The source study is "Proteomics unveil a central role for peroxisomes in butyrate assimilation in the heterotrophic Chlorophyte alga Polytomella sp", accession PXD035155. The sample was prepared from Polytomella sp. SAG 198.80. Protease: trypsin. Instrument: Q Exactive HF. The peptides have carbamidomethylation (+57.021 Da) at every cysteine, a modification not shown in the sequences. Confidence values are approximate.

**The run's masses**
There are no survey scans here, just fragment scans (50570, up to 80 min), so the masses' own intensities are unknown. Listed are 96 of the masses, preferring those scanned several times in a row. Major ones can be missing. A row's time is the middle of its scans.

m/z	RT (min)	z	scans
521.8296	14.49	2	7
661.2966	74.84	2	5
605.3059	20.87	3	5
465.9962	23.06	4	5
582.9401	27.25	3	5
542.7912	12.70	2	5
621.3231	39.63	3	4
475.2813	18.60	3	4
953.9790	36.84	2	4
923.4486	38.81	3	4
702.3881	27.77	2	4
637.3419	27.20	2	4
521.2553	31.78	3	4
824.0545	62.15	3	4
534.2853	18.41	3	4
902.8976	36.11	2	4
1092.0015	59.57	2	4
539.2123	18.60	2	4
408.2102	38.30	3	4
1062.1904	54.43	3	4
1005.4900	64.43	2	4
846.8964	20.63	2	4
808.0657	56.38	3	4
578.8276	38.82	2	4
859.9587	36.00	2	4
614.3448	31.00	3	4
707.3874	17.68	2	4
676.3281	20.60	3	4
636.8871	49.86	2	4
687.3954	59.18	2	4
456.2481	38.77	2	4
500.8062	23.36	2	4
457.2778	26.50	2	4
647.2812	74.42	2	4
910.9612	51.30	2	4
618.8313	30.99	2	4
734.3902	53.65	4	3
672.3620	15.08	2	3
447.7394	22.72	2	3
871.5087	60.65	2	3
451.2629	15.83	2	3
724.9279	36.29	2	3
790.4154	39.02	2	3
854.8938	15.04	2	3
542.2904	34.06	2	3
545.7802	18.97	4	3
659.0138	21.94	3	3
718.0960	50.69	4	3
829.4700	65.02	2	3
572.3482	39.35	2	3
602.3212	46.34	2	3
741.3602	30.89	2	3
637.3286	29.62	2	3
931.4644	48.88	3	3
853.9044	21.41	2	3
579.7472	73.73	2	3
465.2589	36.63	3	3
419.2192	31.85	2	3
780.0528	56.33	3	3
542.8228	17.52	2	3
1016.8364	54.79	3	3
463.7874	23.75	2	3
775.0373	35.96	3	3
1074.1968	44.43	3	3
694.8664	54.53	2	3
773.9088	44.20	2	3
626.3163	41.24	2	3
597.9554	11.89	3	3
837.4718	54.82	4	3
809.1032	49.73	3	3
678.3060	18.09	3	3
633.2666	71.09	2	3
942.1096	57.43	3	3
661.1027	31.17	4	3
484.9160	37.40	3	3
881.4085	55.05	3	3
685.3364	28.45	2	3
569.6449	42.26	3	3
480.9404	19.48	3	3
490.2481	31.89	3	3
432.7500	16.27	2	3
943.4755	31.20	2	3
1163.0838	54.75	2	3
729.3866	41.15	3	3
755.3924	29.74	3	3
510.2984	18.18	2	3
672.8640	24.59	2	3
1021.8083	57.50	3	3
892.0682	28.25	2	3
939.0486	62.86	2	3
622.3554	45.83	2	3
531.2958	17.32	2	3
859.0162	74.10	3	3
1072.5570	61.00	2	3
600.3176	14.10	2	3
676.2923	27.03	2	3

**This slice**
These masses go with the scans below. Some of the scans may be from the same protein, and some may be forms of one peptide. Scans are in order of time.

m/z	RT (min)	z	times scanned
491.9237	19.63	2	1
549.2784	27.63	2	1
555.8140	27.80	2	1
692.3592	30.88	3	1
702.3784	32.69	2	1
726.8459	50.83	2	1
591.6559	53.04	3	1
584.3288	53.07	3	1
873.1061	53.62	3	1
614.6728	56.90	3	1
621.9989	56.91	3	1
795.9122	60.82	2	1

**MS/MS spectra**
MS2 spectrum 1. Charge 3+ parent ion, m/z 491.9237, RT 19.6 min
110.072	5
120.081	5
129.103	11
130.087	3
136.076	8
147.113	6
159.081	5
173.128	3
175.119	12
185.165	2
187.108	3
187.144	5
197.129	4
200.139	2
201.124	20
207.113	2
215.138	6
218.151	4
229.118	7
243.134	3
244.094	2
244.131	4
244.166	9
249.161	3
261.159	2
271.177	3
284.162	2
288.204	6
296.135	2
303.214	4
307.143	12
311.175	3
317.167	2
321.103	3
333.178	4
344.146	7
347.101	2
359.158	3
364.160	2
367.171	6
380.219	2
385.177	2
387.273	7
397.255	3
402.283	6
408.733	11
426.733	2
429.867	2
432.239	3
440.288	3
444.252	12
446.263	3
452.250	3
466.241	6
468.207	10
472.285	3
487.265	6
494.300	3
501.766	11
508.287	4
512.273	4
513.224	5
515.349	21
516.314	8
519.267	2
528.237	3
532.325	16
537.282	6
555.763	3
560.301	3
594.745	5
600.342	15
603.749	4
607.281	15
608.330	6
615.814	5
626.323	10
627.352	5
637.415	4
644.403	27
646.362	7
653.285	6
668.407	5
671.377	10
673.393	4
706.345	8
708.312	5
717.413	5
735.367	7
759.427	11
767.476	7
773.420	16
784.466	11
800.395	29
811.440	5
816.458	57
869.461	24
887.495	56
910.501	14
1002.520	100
Labelled peaks: 175.119 (y1), 244.094 (internal DAG), 244.131 (b3), 303.214 (y2), 344.146 (internal DID), 359.158 (b4), 380.219 (y6^2), 402.283 (y3), 408.733 (y7^2), 444.252 (y8^2), 501.766 (y9^2), 615.814 (y11^2), 644.403 (y5), 759.427 (y6), 816.458 (y7), 887.495 (y8), 1002.520 (y9)
Top hit: SGVDIDAGDELVKR (prob. 99%)

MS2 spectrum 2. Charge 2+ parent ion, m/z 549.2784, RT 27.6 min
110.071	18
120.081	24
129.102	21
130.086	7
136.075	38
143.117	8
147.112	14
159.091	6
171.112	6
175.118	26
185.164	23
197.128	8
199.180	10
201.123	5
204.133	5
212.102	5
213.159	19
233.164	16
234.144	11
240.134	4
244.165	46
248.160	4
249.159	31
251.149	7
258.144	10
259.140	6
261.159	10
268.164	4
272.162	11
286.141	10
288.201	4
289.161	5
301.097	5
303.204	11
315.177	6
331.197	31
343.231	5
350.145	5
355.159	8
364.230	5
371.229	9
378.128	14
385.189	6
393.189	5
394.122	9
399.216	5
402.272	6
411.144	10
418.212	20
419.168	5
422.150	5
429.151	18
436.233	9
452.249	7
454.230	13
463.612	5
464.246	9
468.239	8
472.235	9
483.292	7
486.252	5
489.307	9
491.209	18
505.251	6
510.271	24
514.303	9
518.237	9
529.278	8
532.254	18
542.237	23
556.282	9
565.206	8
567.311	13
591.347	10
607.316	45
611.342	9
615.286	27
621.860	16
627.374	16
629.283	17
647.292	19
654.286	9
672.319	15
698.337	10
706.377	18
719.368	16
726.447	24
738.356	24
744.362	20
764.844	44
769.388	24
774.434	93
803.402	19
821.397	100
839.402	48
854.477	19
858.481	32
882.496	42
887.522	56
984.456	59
Labelled peaks: 120.081 (F immonium), 129.102 (y1-H2O), 130.086 (y1-NH3), 136.075 (Y immonium), 147.112 (y1), 244.165 (y2), 249.159 (a2), 259.140 (b2-H2O), 331.197 (y3), 378.128 (internal DDF), 394.122 (internal YDD), 491.209 (internal DDFI), 591.347 (y5), 654.286 (b5), 706.377 (y6), 803.402 (y7-H2O), 821.397 (y7), 984.456 (y8)
Top hit: LYDDFISPK (prob. 99%)

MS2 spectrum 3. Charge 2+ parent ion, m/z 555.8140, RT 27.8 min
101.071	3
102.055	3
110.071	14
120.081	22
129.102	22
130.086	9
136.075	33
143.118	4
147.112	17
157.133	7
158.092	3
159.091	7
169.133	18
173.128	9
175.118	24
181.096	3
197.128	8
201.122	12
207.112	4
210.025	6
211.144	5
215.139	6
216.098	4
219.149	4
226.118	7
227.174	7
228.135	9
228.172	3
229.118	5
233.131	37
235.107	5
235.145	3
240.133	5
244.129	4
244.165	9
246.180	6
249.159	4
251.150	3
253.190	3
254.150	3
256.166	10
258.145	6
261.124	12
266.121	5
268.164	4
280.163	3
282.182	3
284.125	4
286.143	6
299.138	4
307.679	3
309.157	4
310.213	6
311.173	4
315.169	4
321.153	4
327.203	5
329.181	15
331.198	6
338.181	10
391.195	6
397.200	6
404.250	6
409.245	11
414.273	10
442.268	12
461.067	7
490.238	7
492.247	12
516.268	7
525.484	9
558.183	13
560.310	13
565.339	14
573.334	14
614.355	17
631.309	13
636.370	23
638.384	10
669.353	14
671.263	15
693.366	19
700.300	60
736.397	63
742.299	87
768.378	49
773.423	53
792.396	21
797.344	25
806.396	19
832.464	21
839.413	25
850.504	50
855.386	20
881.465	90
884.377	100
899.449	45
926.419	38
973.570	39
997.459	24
Labelled peaks: 129.102 (y1-H2O), 130.086 (y1-NH3), 136.075 (Y immonium), 147.112 (y1), 197.128 (b2-CH4SO), 228.172 (y2-H2O), 233.131 (a2), 246.180 (y2), 261.124 (b2), 310.213 (b3-CH4SO), 409.245 (y3), 636.370 (y5), 638.384 (b6-CH4SO), 850.504 (y7)
Top hit: M[Oxidation]ILTNLYVK (prob. 90%)

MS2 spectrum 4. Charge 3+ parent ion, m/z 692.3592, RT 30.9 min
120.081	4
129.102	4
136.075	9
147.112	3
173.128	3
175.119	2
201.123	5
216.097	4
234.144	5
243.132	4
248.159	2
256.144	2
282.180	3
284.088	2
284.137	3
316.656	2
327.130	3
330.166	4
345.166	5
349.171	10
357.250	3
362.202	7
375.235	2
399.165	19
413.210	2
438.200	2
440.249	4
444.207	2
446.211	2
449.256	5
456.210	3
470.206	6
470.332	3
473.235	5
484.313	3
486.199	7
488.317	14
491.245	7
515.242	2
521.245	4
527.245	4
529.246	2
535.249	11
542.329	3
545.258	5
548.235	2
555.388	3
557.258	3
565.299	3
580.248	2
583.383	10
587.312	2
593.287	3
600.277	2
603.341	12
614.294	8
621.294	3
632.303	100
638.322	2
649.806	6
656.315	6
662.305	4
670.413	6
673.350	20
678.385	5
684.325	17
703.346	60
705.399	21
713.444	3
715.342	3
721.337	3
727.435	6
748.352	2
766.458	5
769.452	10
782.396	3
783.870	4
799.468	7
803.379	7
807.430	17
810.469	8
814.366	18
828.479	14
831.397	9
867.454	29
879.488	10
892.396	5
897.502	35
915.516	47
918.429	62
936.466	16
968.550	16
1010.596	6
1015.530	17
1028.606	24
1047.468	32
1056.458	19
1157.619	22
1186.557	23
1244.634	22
Labelled peaks: 129.102 (y1-H2O), 147.112 (y1), 173.128 (internal SL-CO), 201.123 (internal SL), 216.097 (internal SQ), 234.144 (y2), 243.132 (internal LE), 256.144 (internal PW-CO), 284.137 (internal PW), 316.656 (y5^2), 330.166 (internal SLE), 349.171 (y3), 399.165 (internal PWD), 449.256 (b9-H2O^2), 470.206 (internal APWD), 484.313 (b4), 486.199 (internal PWDS), 535.249 (y4), 555.388 (a5), 583.383 (b5), 614.294 (y5-H2O), 632.303 (y5), 670.413 (b6), 703.346 (y6), 727.435 (b7), 810.469 (b8-H2O), 814.366 (y7-NH3), 828.479 (b8), 831.397 (y7), 897.502 (b9-H2O), 915.516 (b9), 918.429 (y8), 1010.596 (b10-H2O), 1028.606 (b10), 1047.468 (y9)
Top hit: KILEVSGTSLESQAPWDSK (prob. 99%)

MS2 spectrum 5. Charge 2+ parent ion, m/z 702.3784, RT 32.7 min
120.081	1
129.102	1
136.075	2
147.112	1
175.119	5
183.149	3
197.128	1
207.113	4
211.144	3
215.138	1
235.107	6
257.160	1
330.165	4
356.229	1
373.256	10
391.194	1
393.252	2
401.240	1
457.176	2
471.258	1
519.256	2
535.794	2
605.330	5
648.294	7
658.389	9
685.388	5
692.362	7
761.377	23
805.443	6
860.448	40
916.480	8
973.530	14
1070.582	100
Labelled peaks: 136.075 (Y immonium), 175.119 (y1), 183.149 (internal PI-CO), 197.128 (internal VP), 207.113 (a2), 211.144 (internal PI), 235.107 (b2), 391.194 (y3), 519.256 (y4), 535.794 (y9^2), 648.294 (y5), 761.377 (y6), 860.448 (y7), 973.530 (y8), 1070.582 (y9)
Top hit: AYVPIVLEQTDR (prob. 99%)

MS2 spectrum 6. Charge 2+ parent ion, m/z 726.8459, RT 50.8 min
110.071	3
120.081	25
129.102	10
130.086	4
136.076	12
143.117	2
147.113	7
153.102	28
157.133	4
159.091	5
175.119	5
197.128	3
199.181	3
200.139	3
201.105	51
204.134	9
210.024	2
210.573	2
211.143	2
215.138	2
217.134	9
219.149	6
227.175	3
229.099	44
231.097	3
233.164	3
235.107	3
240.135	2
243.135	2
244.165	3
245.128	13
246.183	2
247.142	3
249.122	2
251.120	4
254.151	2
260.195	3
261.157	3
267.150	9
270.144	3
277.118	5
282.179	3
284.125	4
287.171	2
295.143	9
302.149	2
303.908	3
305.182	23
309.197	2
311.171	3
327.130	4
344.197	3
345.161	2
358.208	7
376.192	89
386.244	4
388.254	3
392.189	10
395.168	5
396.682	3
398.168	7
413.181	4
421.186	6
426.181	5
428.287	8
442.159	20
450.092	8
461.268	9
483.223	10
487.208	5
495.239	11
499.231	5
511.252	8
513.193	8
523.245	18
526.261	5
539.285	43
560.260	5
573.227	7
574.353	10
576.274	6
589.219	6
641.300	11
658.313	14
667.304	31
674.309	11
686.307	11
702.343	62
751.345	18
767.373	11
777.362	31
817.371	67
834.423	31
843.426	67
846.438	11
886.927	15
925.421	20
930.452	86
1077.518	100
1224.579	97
Labelled peaks: 120.081 (F immonium), 129.102 (y1-H2O), 130.086 (y1-NH3), 136.076 (Y immonium), 147.113 (y1), 201.105 (a2), 204.134 (y2), 229.099 (b2), 233.164 (internal FL-CO), 235.107 (internal YA), 261.157 (internal FL), 267.150 (internal FF-CO), 287.171 (y3-H2O), 295.143 (internal FF), 305.182 (y3), 327.130 (internal YY), 358.208 (y4-H2O), 398.168 (internal YYA), 426.181 (internal MFF), 442.159 (internal DYY), 495.239 (a4), 513.193 (internal DYYA), 523.245 (b4), 539.285 (y5), 702.343 (y6), 751.345 (b6), 817.371 (y7), 930.452 (y8), 1077.518 (y9), 1224.579 (y10)
Top hit: PMFFLDYYATGK (prob. 99%)

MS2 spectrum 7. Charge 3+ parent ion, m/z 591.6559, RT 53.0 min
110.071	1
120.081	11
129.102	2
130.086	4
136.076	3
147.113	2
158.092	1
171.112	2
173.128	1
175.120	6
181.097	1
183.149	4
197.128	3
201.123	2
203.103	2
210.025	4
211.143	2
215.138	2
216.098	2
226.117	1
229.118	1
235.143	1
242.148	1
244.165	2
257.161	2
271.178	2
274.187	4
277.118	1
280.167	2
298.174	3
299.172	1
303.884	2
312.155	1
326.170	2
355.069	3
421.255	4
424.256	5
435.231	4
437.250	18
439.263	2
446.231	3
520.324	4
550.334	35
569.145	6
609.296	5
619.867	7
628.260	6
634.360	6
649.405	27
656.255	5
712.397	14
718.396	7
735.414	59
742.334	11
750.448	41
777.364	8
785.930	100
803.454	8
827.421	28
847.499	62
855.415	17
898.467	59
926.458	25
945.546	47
Labelled peaks: 120.081 (F immonium), 136.076 (Y immonium), 158.092 (y1-NH3), 173.128 (internal TV-CO), 175.120 (y1), 201.123 (internal TV), 203.103 (b2), 257.161 (y2-NH3), 274.187 (y2), 280.167 (internal PTV-H2O), 298.174 (internal PTV), 424.256 (y7^2), 437.250 (y3), 550.334 (y4), 649.405 (y5), 712.397 (y13^2), 742.334 (b7), 750.448 (y6), 785.930 (y14^2), 827.421 (a8), 847.499 (y7), 855.415 (b8), 898.467 (a9), 926.458 (b9)
Top hit: TTFGEALLAPTVIYVR with a sodium ion in place of a proton (+21.982 Da) (unlocalised) (prob. 90%)

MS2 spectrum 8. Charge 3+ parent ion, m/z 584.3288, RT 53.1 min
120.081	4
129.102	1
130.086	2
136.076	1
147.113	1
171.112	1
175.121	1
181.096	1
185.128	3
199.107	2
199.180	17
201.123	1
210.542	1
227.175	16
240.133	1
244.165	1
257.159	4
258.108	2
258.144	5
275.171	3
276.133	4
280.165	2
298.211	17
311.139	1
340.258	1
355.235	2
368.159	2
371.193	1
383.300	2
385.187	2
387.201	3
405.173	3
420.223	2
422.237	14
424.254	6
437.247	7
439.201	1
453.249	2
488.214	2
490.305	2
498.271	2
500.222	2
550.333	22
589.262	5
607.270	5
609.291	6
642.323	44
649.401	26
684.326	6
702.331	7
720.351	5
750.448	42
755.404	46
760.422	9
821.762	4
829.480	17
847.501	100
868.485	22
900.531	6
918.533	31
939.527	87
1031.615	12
Compared with scan 7, the neutral mass is about 21.98 Da lighter. Shared peaks include scan 7's y1, y3, y4, y5, y6, y7 and y7^2. Moved by the same mass: scan 7's b7 to 720.351.
Labelled peaks: 120.081 (F immonium), 136.076 (Y immonium), 171.112 (internal PT-CO), 175.121 (y1), 181.096 (internal PT-H2O), 185.128 (internal AL), 199.107 (internal PT), 199.180 (internal LL-CO), 201.123 (internal TV), 227.175 (internal LL), 257.159 (y2-NH3), 258.108 (internal GEA), 298.211 (internal ALL), 371.193 (internal GEAL), 405.173 (internal FGEA), 420.223 (y3-NH3), 424.254 (y7^2), 437.247 (y3), 550.333 (y4), 589.262 (b6-H2O), 607.270 (b6), 649.401 (y5), 720.351 (b7), 750.448 (y6), 847.501 (y7), 900.531 (y8-H2O), 918.533 (y8), 1031.615 (y9)
Top hit: TTFGEALLAPTVIYVR (prob. 99%)

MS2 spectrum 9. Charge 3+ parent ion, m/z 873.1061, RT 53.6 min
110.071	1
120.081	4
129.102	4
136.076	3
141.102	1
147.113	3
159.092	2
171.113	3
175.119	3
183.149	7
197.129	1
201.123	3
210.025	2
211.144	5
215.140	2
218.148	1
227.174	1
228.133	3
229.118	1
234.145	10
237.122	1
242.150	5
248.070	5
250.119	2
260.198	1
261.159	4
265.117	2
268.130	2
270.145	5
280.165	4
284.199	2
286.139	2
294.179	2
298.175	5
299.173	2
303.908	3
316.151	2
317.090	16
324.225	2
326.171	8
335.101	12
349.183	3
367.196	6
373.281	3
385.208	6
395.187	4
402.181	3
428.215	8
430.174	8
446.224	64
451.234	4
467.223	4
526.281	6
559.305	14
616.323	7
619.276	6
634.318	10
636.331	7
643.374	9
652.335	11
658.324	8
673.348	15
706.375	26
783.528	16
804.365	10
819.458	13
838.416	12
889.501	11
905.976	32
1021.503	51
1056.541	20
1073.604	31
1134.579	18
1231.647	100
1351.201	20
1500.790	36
Labelled peaks: 120.081 (F immonium), 129.102 (y1-H2O), 147.113 (y1), 183.149 (internal LP-CO), 201.123 (internal SL), 211.144 (internal LP), 229.118 (internal ID), 234.145 (y2), 248.070 (b2), 261.159 (internal LF), 268.130 (internal PST-H2O), 270.145 (internal TPA), 280.165 (internal SLP-H2O), 286.139 (internal PST), 298.175 (internal SLP), 316.151 (internal IDS), 317.090 (b3-H2O), 324.225 (internal LPL), 326.171 (internal PID), 335.101 (b3), 367.196 (internal PATP), 385.208 (internal PLSS), 428.215 (y4-H2O), 430.174 (b4-H2O), 446.224 (y4), 559.305 (y5), 616.323 (y11^2), 658.324 (b6), 706.375 (y6), 819.458 (y7), 1021.503 (y9), 1231.647 (y11), 1500.790 (y14)
Top hit: SCSLPLSSPSTPATPIDSLFLPDSK (prob. 99%)

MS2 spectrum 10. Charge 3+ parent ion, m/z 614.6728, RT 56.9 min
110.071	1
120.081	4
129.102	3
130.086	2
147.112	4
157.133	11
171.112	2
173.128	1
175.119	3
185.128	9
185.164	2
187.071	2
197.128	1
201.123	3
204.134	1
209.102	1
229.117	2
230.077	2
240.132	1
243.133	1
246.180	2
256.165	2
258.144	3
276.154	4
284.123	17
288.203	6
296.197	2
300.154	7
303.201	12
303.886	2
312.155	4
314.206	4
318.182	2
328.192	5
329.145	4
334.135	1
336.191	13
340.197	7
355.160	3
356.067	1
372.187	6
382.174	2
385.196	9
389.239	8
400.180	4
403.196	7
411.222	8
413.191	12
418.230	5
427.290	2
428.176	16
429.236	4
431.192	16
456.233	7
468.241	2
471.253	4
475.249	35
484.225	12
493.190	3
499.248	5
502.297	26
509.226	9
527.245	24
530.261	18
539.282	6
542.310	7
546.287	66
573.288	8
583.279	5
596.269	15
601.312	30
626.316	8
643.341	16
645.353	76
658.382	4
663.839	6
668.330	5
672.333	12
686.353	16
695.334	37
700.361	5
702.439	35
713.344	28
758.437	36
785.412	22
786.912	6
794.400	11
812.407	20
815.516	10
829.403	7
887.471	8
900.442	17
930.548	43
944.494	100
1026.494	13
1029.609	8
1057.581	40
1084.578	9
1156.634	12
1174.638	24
Labelled peaks: 120.081 (F immonium), 129.102 (y1-H2O), 130.086 (y1-NH3), 147.112 (y1), 157.133 (a2), 171.112 (internal LG), 185.128 (b2), 187.071 (internal DA), 230.077 (internal GDG), 243.133 (internal EI), 246.180 (y2), 256.165 (b3), 284.123 (internal APD), 300.154 (internal LGE), 303.201 (y3), 318.182 (internal AFV), 329.145 (internal GDGV), 355.160 (internal APDA), 418.230 (y4), 431.192 (internal PDAF), 468.241 (b5), 475.249 (y5), 530.261 (internal PDAFV), 539.282 (b6), 546.287 (y6), 643.341 (internal PDAFVL), 645.353 (y7), 668.330 (b7-H2O), 686.353 (b7), 758.437 (y8), 785.412 (b8), 887.471 (y9), 944.494 (y10), 1057.581 (y11), 1084.578 (b11)
Top hit: AIAPDAFVLGEIVAGDGVK (prob. 99%)
Probable co-eluting peptide: VPTNDVSVVDLTVLLEK [z=3] - 197.128 (b2), 276.154 (y2), 389.239 (y3), 527.245 (b5), 702.439 (y6), 713.344 (b7), 812.407 (b8), 815.516 (y7), 930.548 (y8), 1029.609 (y9)

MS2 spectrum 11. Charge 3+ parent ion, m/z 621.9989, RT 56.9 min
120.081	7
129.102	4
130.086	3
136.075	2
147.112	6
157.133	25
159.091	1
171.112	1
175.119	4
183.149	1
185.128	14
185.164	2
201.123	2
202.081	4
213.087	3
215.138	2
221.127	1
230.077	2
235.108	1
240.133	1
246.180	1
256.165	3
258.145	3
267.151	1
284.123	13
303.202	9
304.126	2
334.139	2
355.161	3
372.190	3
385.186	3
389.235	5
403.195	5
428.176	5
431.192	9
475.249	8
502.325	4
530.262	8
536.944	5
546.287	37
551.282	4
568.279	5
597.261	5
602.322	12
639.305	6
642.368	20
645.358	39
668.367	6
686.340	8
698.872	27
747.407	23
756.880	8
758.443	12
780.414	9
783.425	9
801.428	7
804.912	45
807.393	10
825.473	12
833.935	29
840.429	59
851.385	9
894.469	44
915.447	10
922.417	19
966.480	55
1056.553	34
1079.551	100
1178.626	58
Relative to scan 10, the neutral mass is about 21.98 Da heavier. Shared peaks include that scan's b7, y1, y2, y3, y5, y6, y7 and y8. Moved by the same mass: scan 10's y10 to 966.480.
Labelled peaks: 120.081 (F immonium), 129.102 (y1-H2O), 130.086 (y1-NH3), 147.112 (y1), 157.133 (a2), 171.112 (internal LG), 185.128 (b2), 213.087 (internal PD), 230.077 (internal GDG), 246.180 (y2), 256.165 (b3), 284.123 (internal APD), 303.202 (y3), 334.139 (internal DAF), 355.161 (internal APDA), 431.192 (internal PDAF), 475.249 (y5), 530.262 (internal PDAFV), 536.944 (y16^3), 546.287 (y6), 645.358 (y7), 686.340 (b7), 698.872 (y14^2), 758.443 (y8), 804.912 (y16^2), 840.429 (y17^2), 966.480 (y10), 1178.626 (y12)
Top hit: AIAPDAFVLGEIVAGDGVK, carrying a sodium ion in place of a proton (+21.982 Da) at an undetermined site (prob. 90%)

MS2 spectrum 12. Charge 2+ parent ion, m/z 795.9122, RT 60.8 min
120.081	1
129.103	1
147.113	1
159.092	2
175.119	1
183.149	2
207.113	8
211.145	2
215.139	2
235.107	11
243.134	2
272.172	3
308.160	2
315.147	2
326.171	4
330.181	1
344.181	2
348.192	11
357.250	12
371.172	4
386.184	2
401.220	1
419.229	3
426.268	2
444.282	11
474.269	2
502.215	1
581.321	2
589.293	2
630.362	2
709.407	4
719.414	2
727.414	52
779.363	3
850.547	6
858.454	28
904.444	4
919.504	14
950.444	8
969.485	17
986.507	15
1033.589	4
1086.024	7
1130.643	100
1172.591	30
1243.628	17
Labelled peaks: 120.081 (F immonium), 129.103 (y1-H2O), 147.113 (y1), 159.092 (W immonium), 183.149 (internal PL-CO), 207.113 (a2), 211.145 (internal PL), 235.107 (b2), 315.147 (internal WQ), 330.181 (b3-H2O), 348.192 (b3), 357.250 (y3), 371.172 (internal PWS), 386.184 (internal AWQ), 401.220 (b4-H2O), 419.229 (b4), 426.268 (y4-H2O), 444.282 (y4), 502.215 (internal MPWS), 630.362 (y5), 709.407 (y6-H2O), 727.414 (y6), 858.454 (y7), 969.485 (y8-NH3), 986.507 (y8), 1172.591 (y9), 1243.628 (y10)
Top hit: SFLAWQMPWSPLK (prob. 99%)

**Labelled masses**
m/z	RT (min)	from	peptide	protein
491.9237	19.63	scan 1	SGVDIDAGDELVKR	Phosphoribosylformylglycinamidine cyclo-ligase (A0A7S0VJZ2)
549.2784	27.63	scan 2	LYDDFISPK	Fe2OG dioxygenase domain-containing protein (A0A7S0YTG5)
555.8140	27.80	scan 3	M[Oxidation]ILTNLYVK	ATP-dependent Clp protease proteolytic subunit (A0A7S0VFV7)
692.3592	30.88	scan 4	KILEVSGTSLESQAPWDSK	Phosphoribosylformylglycinamidine cyclo-ligase (A0A7S0VJZ2)
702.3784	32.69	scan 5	AYVPIVLEQTDR	ATP-dependent Clp protease proteolytic subunit (A0A7S0VFV7)
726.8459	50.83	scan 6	PMFFLDYYATGK	Phosphoribosylformylglycinamidine cyclo-ligase (A0A7S0VJZ2)
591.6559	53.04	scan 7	TTFGEALLAPTVIYVR and a sodium ion in place of a proton (+21.982 Da), position not fixed by the fragments	Phosphoribosylformylglycinamidine cyclo-ligase (A0A7S0VJZ2)
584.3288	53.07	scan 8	TTFGEALLAPTVIYVR	Phosphoribosylformylglycinamidine cyclo-ligase (A0A7S0VJZ2)
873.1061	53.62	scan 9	SCSLPLSSPSTPATPIDSLFLPDSK	Phosphoribosylformylglycinamidine synthase (A0A7S0YPV6)
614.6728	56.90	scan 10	AIAPDAFVLGEIVAGDGVK	Phosphoribosylformylglycinamidine cyclo-ligase (A0A7S0VJZ2)
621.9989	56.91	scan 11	AIAPDAFVLGEIVAGDGVK plus a sodium ion in place of a proton (+21.982 Da), site not determined	Phosphoribosylformylglycinamidine cyclo-ligase (A0A7S0VJZ2)
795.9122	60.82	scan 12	SFLAWQMPWSPLK	Phosphoribosylformylglycinamidine synthase (A0A7S0YPV6)

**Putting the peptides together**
- Scans 1, 4, 6, 7, 8, 10 and 11: 5 peptides of Phosphoribosylformylglycinamidine cyclo-ligase (PPAR00522_LOCUS17058, A0A7S0VJZ2, Polytomella parva). These scans cover residues 46-59, 123-134, 221-255 and 342-360 of its 362 residues.
- Scans 3 and 5: 2 peptides of ATP-dependent Clp protease proteolytic subunit (PPAR00522_LOCUS18045, A0A7S0VFV7, Polytomella parva). These scans cover residues 45-56 and 191-199 of its 277 residues.
- Scans 9 and 12: 2 peptides of Phosphoribosylformylglycinamidine synthase (PPAR00522_LOCUS18776, A0A7S0YPV6, Polytomella parva). These scans cover residues 18-42 and 154-166 of its 192 residues.